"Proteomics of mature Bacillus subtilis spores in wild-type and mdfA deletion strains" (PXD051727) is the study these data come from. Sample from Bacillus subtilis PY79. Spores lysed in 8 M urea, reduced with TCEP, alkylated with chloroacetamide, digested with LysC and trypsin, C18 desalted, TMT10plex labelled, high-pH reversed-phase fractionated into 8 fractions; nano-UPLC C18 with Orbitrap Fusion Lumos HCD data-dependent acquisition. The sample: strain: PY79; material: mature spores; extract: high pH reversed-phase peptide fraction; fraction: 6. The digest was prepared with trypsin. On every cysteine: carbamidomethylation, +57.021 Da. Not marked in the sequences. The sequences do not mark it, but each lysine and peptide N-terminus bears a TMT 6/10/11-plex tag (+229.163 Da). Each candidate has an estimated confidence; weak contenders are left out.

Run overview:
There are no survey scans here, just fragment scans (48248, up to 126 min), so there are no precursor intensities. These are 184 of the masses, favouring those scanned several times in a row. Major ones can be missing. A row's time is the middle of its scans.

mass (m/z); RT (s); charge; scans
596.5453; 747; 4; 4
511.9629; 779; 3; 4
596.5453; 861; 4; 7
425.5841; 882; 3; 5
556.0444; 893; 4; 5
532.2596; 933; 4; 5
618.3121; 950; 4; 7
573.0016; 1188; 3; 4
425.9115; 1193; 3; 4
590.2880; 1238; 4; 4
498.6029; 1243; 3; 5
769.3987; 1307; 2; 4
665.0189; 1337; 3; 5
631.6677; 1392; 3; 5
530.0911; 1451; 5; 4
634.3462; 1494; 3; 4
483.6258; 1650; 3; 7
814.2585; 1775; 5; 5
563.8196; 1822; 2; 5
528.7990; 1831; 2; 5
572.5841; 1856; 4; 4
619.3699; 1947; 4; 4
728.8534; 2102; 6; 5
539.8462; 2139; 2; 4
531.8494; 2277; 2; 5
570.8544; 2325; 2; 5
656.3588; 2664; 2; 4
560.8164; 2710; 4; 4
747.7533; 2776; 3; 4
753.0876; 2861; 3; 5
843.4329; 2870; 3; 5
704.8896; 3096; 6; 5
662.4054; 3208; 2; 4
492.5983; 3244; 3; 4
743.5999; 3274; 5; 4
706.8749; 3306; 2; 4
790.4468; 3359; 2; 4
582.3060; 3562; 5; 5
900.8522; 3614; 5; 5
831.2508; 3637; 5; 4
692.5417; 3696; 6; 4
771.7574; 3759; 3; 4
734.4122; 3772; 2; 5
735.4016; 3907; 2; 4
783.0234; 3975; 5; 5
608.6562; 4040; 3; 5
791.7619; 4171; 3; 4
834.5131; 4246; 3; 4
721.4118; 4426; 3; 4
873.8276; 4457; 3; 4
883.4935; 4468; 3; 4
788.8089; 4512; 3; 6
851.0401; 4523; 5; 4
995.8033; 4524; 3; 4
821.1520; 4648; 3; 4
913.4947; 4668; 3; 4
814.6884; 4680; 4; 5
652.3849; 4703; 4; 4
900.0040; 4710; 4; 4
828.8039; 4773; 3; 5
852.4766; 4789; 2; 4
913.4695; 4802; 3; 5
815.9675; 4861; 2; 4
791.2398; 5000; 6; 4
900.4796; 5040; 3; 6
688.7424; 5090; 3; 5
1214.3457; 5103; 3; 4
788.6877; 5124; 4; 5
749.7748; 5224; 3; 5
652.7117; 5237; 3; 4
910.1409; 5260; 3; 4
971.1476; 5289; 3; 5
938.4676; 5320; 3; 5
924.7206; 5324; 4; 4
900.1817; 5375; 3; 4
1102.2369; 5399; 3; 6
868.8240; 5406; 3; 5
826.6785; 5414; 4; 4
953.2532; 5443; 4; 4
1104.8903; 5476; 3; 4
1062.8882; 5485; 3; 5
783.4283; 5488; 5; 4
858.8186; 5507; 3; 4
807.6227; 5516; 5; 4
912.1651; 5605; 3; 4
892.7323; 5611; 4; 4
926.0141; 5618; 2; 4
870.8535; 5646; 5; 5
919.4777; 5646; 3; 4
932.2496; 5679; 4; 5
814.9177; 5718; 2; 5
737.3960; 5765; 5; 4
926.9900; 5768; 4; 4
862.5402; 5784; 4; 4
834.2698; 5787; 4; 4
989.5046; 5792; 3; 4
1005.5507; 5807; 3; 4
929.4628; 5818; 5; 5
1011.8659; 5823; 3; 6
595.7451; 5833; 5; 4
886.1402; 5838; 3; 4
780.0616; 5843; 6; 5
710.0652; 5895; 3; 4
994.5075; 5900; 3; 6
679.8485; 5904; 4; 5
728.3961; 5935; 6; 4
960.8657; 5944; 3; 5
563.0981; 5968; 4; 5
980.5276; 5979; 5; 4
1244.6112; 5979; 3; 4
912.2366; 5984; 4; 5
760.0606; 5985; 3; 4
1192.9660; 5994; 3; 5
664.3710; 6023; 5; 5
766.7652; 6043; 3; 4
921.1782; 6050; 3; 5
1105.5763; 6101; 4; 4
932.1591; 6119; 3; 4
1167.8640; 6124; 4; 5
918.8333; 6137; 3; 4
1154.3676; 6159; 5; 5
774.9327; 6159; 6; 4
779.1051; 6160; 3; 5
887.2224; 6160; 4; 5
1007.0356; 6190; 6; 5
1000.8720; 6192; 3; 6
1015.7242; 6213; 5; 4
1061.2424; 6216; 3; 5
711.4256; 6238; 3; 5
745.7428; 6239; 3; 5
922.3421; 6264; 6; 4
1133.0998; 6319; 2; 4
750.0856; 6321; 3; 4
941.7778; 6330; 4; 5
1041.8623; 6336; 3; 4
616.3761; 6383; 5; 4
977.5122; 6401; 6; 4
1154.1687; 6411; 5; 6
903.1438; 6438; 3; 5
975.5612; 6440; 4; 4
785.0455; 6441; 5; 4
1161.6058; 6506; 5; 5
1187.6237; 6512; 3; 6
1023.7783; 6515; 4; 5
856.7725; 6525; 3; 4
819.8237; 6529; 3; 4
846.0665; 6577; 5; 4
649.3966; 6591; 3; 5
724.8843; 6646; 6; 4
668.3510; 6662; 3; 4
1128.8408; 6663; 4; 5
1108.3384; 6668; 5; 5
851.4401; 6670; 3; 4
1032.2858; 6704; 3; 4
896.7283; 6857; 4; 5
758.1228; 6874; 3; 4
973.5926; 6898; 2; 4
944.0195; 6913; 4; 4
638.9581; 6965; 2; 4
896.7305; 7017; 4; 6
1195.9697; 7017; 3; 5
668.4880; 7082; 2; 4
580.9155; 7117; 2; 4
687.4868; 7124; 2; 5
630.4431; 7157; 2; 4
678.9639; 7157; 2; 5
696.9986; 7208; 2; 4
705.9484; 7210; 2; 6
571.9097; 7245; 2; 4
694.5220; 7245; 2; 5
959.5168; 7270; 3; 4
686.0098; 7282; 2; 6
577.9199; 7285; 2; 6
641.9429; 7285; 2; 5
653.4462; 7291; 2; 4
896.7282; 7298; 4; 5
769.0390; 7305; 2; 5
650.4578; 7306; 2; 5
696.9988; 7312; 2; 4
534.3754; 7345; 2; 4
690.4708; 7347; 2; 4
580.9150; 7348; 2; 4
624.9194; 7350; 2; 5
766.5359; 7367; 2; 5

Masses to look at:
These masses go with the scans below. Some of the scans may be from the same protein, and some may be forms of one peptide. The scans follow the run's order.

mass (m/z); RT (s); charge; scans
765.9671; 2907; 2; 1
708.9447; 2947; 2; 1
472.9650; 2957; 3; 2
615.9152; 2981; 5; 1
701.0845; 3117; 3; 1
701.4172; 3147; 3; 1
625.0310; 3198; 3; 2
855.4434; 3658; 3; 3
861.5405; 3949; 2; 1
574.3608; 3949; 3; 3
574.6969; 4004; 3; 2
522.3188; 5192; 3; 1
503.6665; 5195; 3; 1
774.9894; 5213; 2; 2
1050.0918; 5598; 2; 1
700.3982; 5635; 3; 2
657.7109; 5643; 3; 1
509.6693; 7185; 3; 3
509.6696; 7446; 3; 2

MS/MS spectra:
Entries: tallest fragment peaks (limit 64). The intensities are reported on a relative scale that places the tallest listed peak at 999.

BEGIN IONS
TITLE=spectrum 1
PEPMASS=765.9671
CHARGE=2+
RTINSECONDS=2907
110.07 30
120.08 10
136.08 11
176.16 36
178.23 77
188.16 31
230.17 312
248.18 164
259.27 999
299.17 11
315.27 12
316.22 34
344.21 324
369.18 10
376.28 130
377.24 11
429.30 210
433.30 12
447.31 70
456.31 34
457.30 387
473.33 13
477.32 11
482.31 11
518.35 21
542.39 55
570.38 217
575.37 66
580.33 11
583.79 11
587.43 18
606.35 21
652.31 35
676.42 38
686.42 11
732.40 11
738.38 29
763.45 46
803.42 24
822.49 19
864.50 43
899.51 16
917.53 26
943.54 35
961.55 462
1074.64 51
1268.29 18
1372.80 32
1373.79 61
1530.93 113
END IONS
Assigned peaks: 230.17 tag ion, 316.22 a1, 344.21 b1, 376.28 y1, 429.30 a2, 447.31 y2, 457.30 b2, 518.35 y3, 542.39 a3, 570.38 b3, 575.37 y4, 676.42 y5, 763.45 y6, 864.50 y7, 943.54 y8-H2O, 961.55 y8, 1074.64 y9, 1530.93 precursor
Interpretation: NIIPTSTGAAK (almost certain)

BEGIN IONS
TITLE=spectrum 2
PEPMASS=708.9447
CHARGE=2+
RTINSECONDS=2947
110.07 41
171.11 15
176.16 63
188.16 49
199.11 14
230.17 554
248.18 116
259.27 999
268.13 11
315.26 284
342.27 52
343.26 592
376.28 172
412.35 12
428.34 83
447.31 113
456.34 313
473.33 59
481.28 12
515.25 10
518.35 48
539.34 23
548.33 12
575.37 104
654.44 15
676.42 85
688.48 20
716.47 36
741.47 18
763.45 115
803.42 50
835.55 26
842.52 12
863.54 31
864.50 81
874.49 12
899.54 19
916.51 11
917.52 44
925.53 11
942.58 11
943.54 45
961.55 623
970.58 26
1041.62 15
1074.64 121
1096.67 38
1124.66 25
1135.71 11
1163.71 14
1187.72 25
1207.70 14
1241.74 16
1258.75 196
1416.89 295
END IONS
Relative to scan 1, the neutral mass is about 114.04 Da lighter. Recurring here: that scan's y2, y3, y4, y5, y6, y7, y8 and y9. Shifted by that mass: that scan's b2 to 343.26 (b1 here), b3 to 456.34 (b2 here).
Assigned peaks: 171.11 PT-CO internal, 199.11 PT internal, 230.17 tag ion, 315.26 a1, 343.26 b1, 376.28 y1, 428.34 a2, 447.31 y2, 456.34 b2, 481.28 y8(2+), 515.25 PTSTGA internal, 518.35 y3, 575.37 y4, 654.44 b4, 676.42 y5, 741.47 b5, 763.45 y6, 842.52 b6, 864.50 y7, 899.54 b7, 942.58 a8, 943.54 y8-H2O, 961.55 y8, 970.58 b8, 1041.62 b9, 1074.64 y9, 1416.89 precursor
Interpretation: IIPTSTGAAK (almost certain)

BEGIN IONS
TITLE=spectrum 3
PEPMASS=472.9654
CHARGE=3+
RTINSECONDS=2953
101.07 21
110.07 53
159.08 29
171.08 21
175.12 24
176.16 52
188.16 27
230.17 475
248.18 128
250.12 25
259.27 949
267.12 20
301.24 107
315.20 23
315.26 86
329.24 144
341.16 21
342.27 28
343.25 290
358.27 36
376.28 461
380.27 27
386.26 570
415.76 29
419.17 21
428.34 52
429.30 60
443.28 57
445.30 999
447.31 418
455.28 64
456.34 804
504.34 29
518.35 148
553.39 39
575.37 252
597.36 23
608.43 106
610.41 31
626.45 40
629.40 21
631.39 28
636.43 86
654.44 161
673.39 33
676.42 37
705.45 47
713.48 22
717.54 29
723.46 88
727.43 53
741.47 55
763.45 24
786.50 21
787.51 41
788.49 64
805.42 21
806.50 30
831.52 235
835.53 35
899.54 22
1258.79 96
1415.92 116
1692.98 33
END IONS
Same neutral mass as scan 2, in a different charge state and at about the same time. The peaks in common include scan 2's b5, b7, y1, y2, y3, y4, y5 and y6.
Assigned peaks: 230.17 tag ion, 315.26 a1, 343.25 b1, 358.27 y1-H2O, 376.28 y1, 428.34 a2, 429.30 y2-H2O, 447.31 y2, 456.34 b2, 518.35 y3, 553.39 b3, 575.37 y4, 626.45 a4, 636.43 b4-H2O, 654.44 b4, 676.42 y5, 713.48 a5, 723.46 b5-H2O, 741.47 b5, 763.45 y6, 899.54 b7
Interpretation: IIPTSTGAAK (almost certain)

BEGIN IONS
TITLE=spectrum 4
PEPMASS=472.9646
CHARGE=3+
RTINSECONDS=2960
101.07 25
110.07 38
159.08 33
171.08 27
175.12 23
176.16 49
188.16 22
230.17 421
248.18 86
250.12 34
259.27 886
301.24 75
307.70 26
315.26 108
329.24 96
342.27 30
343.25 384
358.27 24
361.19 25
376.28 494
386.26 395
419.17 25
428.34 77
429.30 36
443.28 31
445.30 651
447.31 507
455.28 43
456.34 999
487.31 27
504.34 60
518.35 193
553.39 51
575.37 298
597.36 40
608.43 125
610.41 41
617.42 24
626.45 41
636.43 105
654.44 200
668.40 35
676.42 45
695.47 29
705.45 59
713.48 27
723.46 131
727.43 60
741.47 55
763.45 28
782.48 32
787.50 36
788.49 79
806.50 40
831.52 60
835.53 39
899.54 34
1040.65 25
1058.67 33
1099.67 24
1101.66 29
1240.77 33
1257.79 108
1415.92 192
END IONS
The same precursor as scan 3 and at about the same time. Shared peaks include that scan's b5, b7, y1, y2, y3, y4, y5 and y6.
Assigned peaks: 159.08 TG internal, 230.17 tag ion, 315.26 a1, 343.25 b1, 358.27 y1-H2O, 376.28 y1, 428.34 a2, 429.30 y2-H2O, 447.31 y2, 456.34 b2, 518.35 y3, 553.39 b3, 575.37 y4, 626.45 a4, 636.43 b4-H2O, 654.44 b4, 676.42 y5, 713.48 a5, 723.46 b5-H2O, 741.47 b5, 763.45 y6, 899.54 b7
Interpretation: IIPTSTGAAK (almost certain)

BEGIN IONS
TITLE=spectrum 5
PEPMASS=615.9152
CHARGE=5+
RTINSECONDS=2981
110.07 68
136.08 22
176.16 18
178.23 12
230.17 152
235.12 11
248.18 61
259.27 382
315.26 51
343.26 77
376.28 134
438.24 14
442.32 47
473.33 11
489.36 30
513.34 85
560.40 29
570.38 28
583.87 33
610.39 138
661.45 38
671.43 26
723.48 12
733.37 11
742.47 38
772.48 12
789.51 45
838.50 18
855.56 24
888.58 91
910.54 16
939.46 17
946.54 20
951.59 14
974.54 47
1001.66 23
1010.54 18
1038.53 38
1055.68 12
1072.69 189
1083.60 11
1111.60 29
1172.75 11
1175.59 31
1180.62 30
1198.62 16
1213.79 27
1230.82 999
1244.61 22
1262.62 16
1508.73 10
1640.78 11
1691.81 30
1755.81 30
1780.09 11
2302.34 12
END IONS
Assigned peaks: 110.07 imm(H), 136.08 imm(Y), 230.17 tag ion, 376.28 y1, 513.34 y2, 610.39 y3, 723.48 y4, 838.50 y5, 939.46 b6, 951.59 y6, 974.54 b7-CH4SO, 1010.54 y15-H2O(2+), 1038.53 b7, 1111.60 b8-CH4SO, 1175.59 b8, 1198.62 b9-CH4SO, 1244.61 b9-H2O, 1262.62 b9, 1508.73 b11-H2O, 1640.78 b12, 1691.81 b13-CH4SO, 1755.81 b13
Interpretation: RGM[+15.9949]M[+15.9949]TTVHSYTNDQQILDLPHK (highly likely)

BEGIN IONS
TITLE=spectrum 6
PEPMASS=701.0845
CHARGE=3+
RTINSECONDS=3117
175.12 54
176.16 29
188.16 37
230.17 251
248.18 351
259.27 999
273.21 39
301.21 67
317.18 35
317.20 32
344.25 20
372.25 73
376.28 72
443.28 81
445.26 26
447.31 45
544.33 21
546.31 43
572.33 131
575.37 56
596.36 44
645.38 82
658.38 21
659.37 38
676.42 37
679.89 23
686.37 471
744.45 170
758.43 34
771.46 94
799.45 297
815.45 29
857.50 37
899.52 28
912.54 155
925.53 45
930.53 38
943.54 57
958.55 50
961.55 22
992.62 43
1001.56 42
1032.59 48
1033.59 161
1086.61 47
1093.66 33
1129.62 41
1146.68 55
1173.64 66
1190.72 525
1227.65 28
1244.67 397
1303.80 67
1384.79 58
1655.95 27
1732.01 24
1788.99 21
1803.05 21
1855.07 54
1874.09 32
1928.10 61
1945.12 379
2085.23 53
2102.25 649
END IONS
Assigned peaks: 230.17 tag ion, 273.21 a1, 301.21 b1, 376.28 y1, 447.31 y2, 575.37 y4, 676.42 y5, 943.54 y8-H2O, 961.55 y8
Interpretation: ARAAAENIIPTSTGAAK picked at isotope +1 (more likely than not)

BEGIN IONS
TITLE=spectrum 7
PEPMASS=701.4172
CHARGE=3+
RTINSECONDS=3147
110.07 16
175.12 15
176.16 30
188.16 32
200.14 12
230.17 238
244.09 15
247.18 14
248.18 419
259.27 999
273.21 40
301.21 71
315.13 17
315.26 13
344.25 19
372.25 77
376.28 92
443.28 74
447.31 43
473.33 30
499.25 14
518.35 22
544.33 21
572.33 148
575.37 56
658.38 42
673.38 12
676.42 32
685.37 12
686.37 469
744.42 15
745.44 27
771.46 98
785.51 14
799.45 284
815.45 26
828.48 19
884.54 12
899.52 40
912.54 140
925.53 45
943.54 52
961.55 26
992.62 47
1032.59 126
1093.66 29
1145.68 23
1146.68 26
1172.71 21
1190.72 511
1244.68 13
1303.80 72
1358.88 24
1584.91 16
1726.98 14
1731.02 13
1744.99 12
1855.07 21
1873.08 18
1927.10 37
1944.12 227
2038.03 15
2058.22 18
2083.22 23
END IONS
Assigned peaks: 230.17 tag ion, 273.21 a1, 301.21 b1, 376.28 y1, 447.31 y2, 518.35 y3, 575.37 y4, 676.42 y5, 745.44 y6-H2O, 943.54 y8-H2O, 961.55 y8
Interpretation: ARAAAENIIPTSTGAAK picked at isotope +2 (highly likely)

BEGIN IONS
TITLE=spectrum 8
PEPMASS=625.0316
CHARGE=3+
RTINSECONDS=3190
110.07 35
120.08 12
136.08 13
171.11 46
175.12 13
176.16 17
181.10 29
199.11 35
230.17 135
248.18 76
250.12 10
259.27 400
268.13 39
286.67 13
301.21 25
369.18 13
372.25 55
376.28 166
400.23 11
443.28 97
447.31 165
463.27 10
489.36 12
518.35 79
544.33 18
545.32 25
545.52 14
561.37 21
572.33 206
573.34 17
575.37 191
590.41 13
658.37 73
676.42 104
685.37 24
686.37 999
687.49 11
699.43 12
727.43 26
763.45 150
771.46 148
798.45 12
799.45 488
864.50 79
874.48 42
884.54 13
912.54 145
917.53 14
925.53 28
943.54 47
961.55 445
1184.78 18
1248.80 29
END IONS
Against scan 1, this peptide measures about 342.15 Da heavier. Shared peaks include that scan's y1, y2, y3, y4, y5, y6, y7 and y8. Shifted by that mass: scan 1's b1 to 686.37 (b5 here), b2 to 799.45 (b6 here), b3 to 912.54 (b7 here).
Assigned peaks: 171.11 PT-CO internal, 181.10 PT-H2O internal, 199.11 PT internal, 230.17 tag ion, 301.21 b1, 372.25 b2, 376.28 y1, 443.28 b3, 447.31 y2, 518.35 y3, 544.33 a4, 572.33 b4, 575.37 y4, 658.37 a5, 676.42 y5, 686.37 b5, 763.45 y6, 771.46 a6, 799.45 b6, 864.50 y7, 884.54 a7, 912.54 b7, 943.54 y8-H2O, 961.55 y8
Interpretation: AAAENIIPTSTGAAK (almost certain)

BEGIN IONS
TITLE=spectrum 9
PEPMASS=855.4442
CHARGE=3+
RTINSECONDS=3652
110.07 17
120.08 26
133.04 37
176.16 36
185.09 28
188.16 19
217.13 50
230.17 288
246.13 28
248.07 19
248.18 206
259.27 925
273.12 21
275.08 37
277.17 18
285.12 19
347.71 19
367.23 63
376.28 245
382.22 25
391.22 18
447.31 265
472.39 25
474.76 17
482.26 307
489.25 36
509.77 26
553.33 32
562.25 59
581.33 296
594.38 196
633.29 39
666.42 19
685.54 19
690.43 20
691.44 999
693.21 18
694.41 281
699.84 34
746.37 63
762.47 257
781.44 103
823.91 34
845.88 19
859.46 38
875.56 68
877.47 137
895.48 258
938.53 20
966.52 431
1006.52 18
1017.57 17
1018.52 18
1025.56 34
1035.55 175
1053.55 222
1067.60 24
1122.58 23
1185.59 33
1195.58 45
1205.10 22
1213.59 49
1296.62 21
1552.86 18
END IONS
Assigned peaks: 110.07 imm(H), 120.08 imm(F), 133.04 imm(C(cam)), 230.17 tag ion, 248.07 SC internal, 273.12 SNA internal, 275.08 NC internal, 347.71 b4(2+), 367.23 b1, 376.28 y1, 382.22 b5-H2O(2+), 391.22 b5(2+), 447.31 y2, 474.76 b7-H2O(2+), 482.26 b2, 553.33 a3, 581.33 b3, 594.38 y3, 666.42 a4, 691.44 y4, 694.41 b4, 762.47 y5, 781.44 b5, 875.56 y6, 877.47 b6-H2O, 895.48 b6, 938.53 a7, 966.52 b7, 1025.56 a8, 1035.55 b8-H2O, 1053.55 b8, 1185.59 a9, 1195.58 b9-H2O, 1213.59 b9, 1296.62 b10-H2O
Interpretation: HDVISNASCTTNCLAPFAK (highly likely)

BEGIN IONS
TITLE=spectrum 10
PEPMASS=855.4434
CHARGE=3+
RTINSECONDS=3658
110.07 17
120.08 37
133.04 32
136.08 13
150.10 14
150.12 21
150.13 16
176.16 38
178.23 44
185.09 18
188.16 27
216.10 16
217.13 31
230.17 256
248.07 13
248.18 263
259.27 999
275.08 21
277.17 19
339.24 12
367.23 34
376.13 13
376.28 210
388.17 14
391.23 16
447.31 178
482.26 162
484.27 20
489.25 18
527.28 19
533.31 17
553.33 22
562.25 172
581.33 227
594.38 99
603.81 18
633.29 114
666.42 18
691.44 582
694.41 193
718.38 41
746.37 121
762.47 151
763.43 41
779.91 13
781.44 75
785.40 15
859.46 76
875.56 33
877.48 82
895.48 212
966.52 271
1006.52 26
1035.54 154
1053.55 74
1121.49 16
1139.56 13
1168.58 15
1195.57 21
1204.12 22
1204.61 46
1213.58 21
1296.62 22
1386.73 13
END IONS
Same precursor as scan 9 and at about the same time. Recurring here: scan 9's b8, b9, y1, y2, y3, y4, y5 and y6.
Assigned peaks: 110.07 imm(H), 120.08 imm(F), 133.04 imm(C(cam)), 216.10 TN internal, 230.17 tag ion, 248.07 SC internal, 275.08 NC internal, 339.24 a1, 367.23 b1, 376.13 TNC internal, 376.28 y1, 388.17 NCL internal, 391.23 b5(2+), 447.31 y2, 482.26 b2, 527.28 b8(2+), 553.33 a3, 581.33 b3, 594.38 y3, 666.42 a4, 691.44 y4, 694.41 b4, 762.47 y5, 763.43 b5-H2O, 781.44 b5, 875.56 y6, 877.48 b6-H2O, 895.48 b6, 966.52 b7, 1035.54 b8-H2O, 1053.55 b8, 1195.57 b9-H2O, 1213.58 b9, 1296.62 b10-H2O
Interpretation: HDVISNASCTTNCLAPFAK (almost certain)

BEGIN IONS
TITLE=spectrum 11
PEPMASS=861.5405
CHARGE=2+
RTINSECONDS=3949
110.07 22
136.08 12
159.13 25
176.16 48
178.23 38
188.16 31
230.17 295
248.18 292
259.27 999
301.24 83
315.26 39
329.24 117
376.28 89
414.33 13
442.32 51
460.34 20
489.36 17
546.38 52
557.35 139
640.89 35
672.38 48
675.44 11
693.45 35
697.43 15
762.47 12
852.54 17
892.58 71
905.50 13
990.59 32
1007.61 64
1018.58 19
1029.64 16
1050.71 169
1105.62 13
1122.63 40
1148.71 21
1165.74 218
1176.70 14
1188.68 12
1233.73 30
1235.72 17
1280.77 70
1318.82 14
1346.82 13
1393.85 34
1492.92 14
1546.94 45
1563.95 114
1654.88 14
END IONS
Assigned peaks: 230.17 tag ion, 301.24 a1, 329.24 b1, 376.28 y1, 414.33 a2, 442.32 b2, 489.36 y2, 546.38 y3, 557.35 b3, 640.89 y7(2+), 672.38 b4, 675.44 y4-H2O, 693.45 y4, 697.43 y8(2+), 852.54 precursor-H2O(2+), 1029.64 b5, 1050.71 y5, 1148.71 y6-NH3, 1165.74 y6, 1176.70 b6, 1233.73 b7, 1280.77 y7, 1318.82 a8, 1346.82 b8, 1393.85 y8
Interpretation: VLN[+0.9840]DKFGIK (almost certain)

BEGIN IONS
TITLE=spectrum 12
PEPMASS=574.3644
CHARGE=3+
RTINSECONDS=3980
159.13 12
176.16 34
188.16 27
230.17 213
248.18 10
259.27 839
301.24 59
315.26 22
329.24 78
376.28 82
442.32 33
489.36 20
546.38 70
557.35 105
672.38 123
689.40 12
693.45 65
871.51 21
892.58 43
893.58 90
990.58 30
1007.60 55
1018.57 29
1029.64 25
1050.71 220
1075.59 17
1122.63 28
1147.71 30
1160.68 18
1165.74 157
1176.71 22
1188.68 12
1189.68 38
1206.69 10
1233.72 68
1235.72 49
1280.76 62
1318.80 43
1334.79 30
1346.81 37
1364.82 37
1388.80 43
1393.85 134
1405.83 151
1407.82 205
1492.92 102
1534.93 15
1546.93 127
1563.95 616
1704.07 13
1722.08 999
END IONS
Relative to scan 11, the neutral mass is about 1.00 Da lighter. Shared peaks include that scan's b1, b2, y1, y2, y3, y4, y5 and y6.
Assigned peaks: 230.17 tag ion, 301.24 a1, 329.24 b1, 376.28 y1, 442.32 b2, 489.36 y2, 546.38 y3, 693.45 y4, 1050.71 y5, 1165.74 y6
Interpretation: VLNDKFGIK (highly likely)

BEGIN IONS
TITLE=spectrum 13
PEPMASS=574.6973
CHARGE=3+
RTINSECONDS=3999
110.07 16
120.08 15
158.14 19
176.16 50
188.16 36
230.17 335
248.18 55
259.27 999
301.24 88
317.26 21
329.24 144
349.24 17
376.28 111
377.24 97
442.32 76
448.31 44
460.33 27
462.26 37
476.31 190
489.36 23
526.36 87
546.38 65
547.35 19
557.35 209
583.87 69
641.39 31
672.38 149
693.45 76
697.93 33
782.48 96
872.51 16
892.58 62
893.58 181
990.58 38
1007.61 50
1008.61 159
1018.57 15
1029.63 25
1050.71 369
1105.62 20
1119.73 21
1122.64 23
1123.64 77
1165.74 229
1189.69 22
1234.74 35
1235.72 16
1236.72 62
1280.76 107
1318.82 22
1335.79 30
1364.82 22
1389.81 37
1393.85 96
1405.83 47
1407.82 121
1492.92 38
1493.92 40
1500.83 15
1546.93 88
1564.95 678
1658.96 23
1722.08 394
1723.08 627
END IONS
The same neutral mass as scan 11, in a different charge state. Recurring here: scan 11's y1, y2, y3, y4, y5, y6, y7 and y8.
Assigned peaks: 120.08 imm(F), 230.17 tag ion, 301.24 a1, 329.24 b1, 376.28 y1, 442.32 b2, 489.36 y2, 546.38 y3, 557.35 b3, 672.38 b4, 693.45 y4, 1029.63 b5, 1050.71 y5, 1165.74 y6, 1280.76 y7, 1393.85 y8, 1722.08 precursor, 1723.08 precursor 13C
Interpretation: VLN[+0.9840]DKFGIK (almost certain)

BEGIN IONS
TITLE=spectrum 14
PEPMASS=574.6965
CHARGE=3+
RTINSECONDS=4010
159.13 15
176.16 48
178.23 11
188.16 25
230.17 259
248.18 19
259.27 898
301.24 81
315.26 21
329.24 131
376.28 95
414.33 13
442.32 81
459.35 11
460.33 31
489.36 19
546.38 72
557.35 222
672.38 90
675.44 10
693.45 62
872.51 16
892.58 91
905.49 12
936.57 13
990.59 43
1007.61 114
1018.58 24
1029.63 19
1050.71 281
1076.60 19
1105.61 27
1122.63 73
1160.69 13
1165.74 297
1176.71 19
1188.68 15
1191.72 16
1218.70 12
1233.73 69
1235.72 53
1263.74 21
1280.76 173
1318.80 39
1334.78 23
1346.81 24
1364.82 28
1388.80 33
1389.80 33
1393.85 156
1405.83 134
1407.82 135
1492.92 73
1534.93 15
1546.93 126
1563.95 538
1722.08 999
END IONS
Same neutral mass as scan 11, in a different charge state. Recurring here: that scan's y1, y2, y3, y4, y5, y6, y7 and y8.
Assigned peaks: 230.17 tag ion, 301.24 a1, 329.24 b1, 376.28 y1, 414.33 a2, 442.32 b2, 489.36 y2, 546.38 y3, 557.35 b3, 672.38 b4, 675.44 y4-H2O, 693.45 y4, 1029.63 b5, 1050.71 y5, 1165.74 y6, 1176.71 b6, 1233.73 b7, 1263.74 y7-NH3, 1280.76 y7, 1346.81 b8, 1393.85 y8, 1722.08 precursor
Interpretation: VLN[+0.9840]DKFGIK (almost certain)

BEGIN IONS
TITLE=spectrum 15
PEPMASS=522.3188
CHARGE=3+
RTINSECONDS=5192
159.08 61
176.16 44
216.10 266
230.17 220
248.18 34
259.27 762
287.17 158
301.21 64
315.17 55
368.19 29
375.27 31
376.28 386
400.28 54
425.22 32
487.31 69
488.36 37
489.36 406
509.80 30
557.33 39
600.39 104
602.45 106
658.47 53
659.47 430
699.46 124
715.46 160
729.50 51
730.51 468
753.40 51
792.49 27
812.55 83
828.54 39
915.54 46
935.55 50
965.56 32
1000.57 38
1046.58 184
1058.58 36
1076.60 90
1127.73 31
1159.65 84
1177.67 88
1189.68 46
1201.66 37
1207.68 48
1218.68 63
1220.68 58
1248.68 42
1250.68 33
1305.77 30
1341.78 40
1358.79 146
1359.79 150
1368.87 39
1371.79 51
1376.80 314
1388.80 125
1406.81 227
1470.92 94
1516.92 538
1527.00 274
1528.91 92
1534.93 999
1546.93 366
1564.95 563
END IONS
Assigned peaks: 230.17 tag ion, 301.21 b1, 376.28 y1, 400.28 b2, 487.31 b3, 489.36 y2, 600.39 b4, 699.46 b5, 753.40 y4, 812.55 b6, 965.56 y6, 1058.58 b8-H2O, 1076.60 b8, 1189.68 b9, 1564.95 precursor
Interpretation: AVSLVLPELK plus a calcium ion in place of two protons (+37.947 Da), site not determined (highly likely)

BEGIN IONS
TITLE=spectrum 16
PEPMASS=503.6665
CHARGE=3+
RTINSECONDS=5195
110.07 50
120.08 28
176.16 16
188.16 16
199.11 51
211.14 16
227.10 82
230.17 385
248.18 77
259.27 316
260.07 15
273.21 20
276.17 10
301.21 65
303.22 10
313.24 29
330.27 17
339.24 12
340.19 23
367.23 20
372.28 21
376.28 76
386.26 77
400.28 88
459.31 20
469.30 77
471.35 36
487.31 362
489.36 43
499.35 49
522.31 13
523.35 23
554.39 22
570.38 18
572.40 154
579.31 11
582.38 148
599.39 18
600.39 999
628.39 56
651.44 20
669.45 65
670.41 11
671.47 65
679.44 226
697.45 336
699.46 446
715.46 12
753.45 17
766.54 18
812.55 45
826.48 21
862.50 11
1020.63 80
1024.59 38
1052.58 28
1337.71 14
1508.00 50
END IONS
Assigned peaks: nothing assigned
Interpretation: none found

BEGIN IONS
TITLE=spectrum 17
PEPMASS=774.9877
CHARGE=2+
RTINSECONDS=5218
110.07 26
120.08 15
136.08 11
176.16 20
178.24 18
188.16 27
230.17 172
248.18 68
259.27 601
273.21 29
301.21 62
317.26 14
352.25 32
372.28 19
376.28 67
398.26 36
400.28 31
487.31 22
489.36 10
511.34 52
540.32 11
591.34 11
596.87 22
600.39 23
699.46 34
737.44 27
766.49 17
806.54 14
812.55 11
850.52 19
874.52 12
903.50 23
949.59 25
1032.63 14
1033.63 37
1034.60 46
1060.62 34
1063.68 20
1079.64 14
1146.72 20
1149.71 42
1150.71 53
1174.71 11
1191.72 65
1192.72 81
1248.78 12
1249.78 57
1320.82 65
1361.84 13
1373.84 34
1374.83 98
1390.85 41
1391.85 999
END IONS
Assigned peaks: 230.17 tag ion, 273.21 a1, 301.21 b1, 372.28 a2, 376.28 y1, 400.28 b2, 487.31 b3, 489.36 y2, 600.39 b4, 699.46 b5, 737.44 y4, 812.55 b6, 850.52 y5, 949.59 y6, 1032.63 a8, 1060.62 b8, 1149.71 y8, 1150.71 y8 13C, 1248.78 y9
Interpretation: AVSLVLPELK + a sodium ion in place of a proton (+21.982 Da) (site open) (about even)

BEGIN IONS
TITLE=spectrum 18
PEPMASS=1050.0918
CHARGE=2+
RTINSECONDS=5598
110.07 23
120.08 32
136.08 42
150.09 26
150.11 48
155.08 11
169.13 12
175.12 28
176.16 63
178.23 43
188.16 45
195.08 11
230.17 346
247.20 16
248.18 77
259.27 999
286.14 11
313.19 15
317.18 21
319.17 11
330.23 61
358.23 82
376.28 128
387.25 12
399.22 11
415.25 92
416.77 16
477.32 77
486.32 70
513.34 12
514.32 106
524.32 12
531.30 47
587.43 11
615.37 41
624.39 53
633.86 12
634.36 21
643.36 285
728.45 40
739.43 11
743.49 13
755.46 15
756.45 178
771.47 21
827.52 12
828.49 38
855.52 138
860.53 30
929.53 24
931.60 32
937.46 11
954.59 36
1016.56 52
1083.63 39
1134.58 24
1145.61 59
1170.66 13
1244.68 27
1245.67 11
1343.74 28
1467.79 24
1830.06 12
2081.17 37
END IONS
Assigned peaks: 120.08 imm(F), 230.17 tag ion, 286.14 GVE internal, 330.23 a1, 358.23 b1, 376.28 y1, 387.25 a2, 399.22 GVEI internal, 415.25 b2, 477.32 y2, 486.32 a3, 514.32 b3, 615.37 a4, 624.39 y3, 643.36 b4, 728.45 a5, 739.43 b5-NH3, 756.45 b5, 771.47 y4, 827.52 a6, 828.49 y5, 855.52 b6, 929.53 y6, 954.59 b7, 1016.56 y7, 1083.63 b8, 1145.61 y8, 1170.66 b9, 1244.68 y9, 1343.74 y10
Interpretation: QGVEIVVESTGFFTK (almost certain)

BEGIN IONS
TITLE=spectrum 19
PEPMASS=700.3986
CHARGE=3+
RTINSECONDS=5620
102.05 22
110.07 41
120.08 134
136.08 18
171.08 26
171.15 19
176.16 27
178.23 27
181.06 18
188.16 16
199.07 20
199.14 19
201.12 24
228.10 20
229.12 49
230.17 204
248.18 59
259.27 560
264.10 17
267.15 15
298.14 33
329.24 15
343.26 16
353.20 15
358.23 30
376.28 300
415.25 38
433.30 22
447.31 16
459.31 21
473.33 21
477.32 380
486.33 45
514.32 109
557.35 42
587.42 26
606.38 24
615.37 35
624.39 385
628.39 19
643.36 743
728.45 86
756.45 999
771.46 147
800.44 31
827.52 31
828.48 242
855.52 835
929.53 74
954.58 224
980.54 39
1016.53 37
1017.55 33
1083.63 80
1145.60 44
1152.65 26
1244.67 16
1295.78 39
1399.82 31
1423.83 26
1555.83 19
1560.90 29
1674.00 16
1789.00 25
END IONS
The same neutral mass as scan 18, in a different charge state and at about the same time. Shared peaks include scan 18's y1, y2, y3, y4, y5, y6, y8 and y9.
Assigned peaks: 102.05 imm(E), 120.08 imm(F), 171.15 VV-CO internal, 199.14 VV internal, 201.12 VE-CO internal, 229.12 VE internal, 230.17 tag ion, 358.23 b1, 376.28 y1, 415.25 b2, 459.31 y2-H2O, 477.32 y2, 486.33 a3, 514.32 b3, 606.38 y3-H2O, 615.37 a4, 624.39 y3, 643.36 b4, 728.45 a5, 756.45 b5, 771.46 y4, 827.52 a6, 828.48 y5, 855.52 b6, 929.53 y6, 954.58 b7, 1083.63 b8, 1145.60 y8, 1152.65 b9-H2O, 1244.67 y9
Interpretation: QGVEIVVESTGFFTK (almost certain)

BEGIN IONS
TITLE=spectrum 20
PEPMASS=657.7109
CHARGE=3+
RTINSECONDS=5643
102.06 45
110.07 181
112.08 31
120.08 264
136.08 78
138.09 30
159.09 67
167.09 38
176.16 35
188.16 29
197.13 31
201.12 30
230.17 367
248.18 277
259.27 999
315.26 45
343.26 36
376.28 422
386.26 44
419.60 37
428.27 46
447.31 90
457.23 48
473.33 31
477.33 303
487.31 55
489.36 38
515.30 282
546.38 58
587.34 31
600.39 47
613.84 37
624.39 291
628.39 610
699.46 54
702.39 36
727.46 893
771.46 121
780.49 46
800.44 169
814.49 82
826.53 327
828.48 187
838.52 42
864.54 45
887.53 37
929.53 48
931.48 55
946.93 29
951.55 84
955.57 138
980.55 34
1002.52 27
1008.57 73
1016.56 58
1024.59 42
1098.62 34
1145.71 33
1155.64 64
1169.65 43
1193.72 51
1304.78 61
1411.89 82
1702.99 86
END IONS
Relative to scan 18, the neutral mass is about 128.06 Da lighter. The peaks in common include scan 18's y1, y2, y3, y4, y5, y6 and y7. Moved by the same mass: scan 18's b3 to 386.26 (b2 here), b4 to 515.30 (b3 here), b5 to 628.39 (b4 here), b6 to 727.46 (b5 here), b7 to 826.53 (b6 here).
Assigned peaks: 102.06 imm(E), 120.08 imm(F), 230.17 tag ion, 376.28 y1, 386.26 b2, 477.33 y2, 487.31 a3, 515.30 b3, 600.39 a4, 624.39 y3, 628.39 b4, 699.46 a5, 727.46 b5, 771.46 y4, 826.53 b6, 828.48 y5, 929.53 y6, 955.57 b7, 1016.56 y7, 1024.59 b8-H2O
Interpretation: GVEIVVESTGFFTK (almost certain)

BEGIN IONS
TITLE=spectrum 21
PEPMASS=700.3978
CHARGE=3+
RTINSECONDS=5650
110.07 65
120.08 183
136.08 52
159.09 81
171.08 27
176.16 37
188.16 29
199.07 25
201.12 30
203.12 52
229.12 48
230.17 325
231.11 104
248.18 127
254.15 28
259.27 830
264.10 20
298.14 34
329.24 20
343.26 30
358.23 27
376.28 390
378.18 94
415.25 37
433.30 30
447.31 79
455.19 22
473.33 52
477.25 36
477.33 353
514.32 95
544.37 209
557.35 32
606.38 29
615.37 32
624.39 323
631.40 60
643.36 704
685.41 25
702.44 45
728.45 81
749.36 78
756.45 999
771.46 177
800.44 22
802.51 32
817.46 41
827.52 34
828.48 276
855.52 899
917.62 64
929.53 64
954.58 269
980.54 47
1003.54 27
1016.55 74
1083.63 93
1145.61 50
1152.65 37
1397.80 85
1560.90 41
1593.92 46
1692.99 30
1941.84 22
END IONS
The same precursor as scan 19. The peaks in common include scan 19's b8, y1, y2, y3, y4, y5, y6 and y8.
Assigned peaks: 120.08 imm(F), 201.12 VE-CO internal, 229.12 VE internal, 230.17 tag ion, 358.23 b1, 376.28 y1, 415.25 b2, 477.33 y2, 514.32 b3, 606.38 y3-H2O, 615.37 a4, 624.39 y3, 643.36 b4, 728.45 a5, 756.45 b5, 771.46 y4, 827.52 a6, 828.48 y5, 855.52 b6, 929.53 y6, 954.58 b7, 1083.63 b8, 1145.61 y8, 1152.65 b9-H2O
Interpretation: QGVEIVVESTGFFTK (almost certain)

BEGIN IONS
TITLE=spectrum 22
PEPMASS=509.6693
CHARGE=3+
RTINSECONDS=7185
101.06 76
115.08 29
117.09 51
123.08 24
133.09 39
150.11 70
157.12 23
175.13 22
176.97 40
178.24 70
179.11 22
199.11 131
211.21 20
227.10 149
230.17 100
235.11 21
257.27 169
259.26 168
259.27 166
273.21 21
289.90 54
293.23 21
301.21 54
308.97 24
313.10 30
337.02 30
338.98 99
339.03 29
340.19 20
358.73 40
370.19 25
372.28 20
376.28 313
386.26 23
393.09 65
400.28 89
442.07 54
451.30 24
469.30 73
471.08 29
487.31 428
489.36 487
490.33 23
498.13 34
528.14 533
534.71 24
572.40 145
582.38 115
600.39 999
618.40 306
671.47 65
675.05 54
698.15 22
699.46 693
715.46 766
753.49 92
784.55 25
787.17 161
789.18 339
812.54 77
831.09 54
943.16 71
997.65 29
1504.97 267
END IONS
Relative to scan 15, the neutral mass is about 37.95 Da lighter. Recurring here: that scan's b1, b2, b3, b4, b5, b6, y1 and y2. Shifted by that mass: scan 15's y4 to 715.46.
Assigned peaks: 199.11 PE-CO internal, 227.10 PE internal, 230.17 tag ion, 273.21 a1, 301.21 b1, 340.19 LPE internal, 372.28 a2, 376.28 y1, 400.28 b2, 469.30 b3-H2O, 487.31 b3, 489.36 y2, 572.40 a4, 582.38 b4-H2O, 600.39 b4, 618.40 y3, 671.47 a5, 699.46 b5, 715.46 y4, 784.55 a6, 812.54 b6
Interpretation: AVSLVLPELK (almost certain)

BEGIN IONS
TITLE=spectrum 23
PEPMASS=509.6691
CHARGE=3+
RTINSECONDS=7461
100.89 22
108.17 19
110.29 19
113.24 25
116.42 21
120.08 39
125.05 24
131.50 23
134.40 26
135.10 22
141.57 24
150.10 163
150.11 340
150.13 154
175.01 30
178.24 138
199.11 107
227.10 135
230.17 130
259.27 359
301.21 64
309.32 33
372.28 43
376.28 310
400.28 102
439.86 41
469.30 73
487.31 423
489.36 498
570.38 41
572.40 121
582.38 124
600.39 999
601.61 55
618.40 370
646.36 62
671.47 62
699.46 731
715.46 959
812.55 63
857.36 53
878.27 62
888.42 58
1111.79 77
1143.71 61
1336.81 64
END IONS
The same precursor as scan 22, but 5 min later. Shared peaks include scan 22's b3, b4, b5, b6, y1, y2, y3 and y4.
Assigned peaks: 199.11 PE-CO internal, 227.10 PE internal, 230.17 tag ion, 301.21 b1, 372.28 a2, 376.28 y1, 400.28 b2, 469.30 b3-H2O, 487.31 b3, 489.36 y2, 572.40 a4, 582.38 b4-H2O, 600.39 b4, 618.40 y3, 671.47 a5, 699.46 b5, 715.46 y4, 812.55 b6
Interpretation: AVSLVLPELK (almost certain)

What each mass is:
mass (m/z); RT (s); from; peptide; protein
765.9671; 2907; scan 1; NIIPTSTGAAK; gapA
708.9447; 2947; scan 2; IIPTSTGAAK; gapA
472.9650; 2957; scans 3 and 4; IIPTSTGAAK; gapA
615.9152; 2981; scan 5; RGM[+15.9949]M[+15.9949]TTVHSYTNDQQILDLPHK; gapA
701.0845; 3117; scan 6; ARAAAENIIPTSTGAAK picked at isotope +1 (uncertain); gapA, if the peptide is right
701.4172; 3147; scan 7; ARAAAENIIPTSTGAAK picked at isotope +2; gapA
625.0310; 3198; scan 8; AAAENIIPTSTGAAK; gapA
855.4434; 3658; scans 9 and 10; HDVISNASCTTNCLAPFAK; gapA
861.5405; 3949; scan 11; VLN[+0.9840]DKFGIK; gapA
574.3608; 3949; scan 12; VLNDKFGIK; gapA
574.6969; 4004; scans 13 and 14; VLN[+0.9840]DKFGIK; gapA
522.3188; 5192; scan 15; AVSLVLPELK with a calcium ion in place of two protons (+37.947 Da) (unlocalised); gapA
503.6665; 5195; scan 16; unknown; -
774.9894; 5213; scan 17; AVSLVLPELK + a sodium ion in place of a proton (+21.982 Da) (site open) (only a guess); gapA, if the peptide is right
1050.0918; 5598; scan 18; QGVEIVVESTGFFTK; gapA
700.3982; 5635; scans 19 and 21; QGVEIVVESTGFFTK; gapA
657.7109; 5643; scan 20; GVEIVVESTGFFTK; gapA
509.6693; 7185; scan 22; AVSLVLPELK; gapA
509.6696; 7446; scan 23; AVSLVLPELK; gapA

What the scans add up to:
- Scans 1, 2, 3, 4, 5, 7, 8, 9, 10, 11, 12, 13, 14, 15, 18, 19, 20, 21, 22 and 23: 10 peptides of Glyceraldehyde-3-phosphate dehydrogenase 1 (gapA, P09124). These scans cover residues 88-102, 144-193 and 198-224 of its 335 residues. Scans 6 and 17 may belong here too.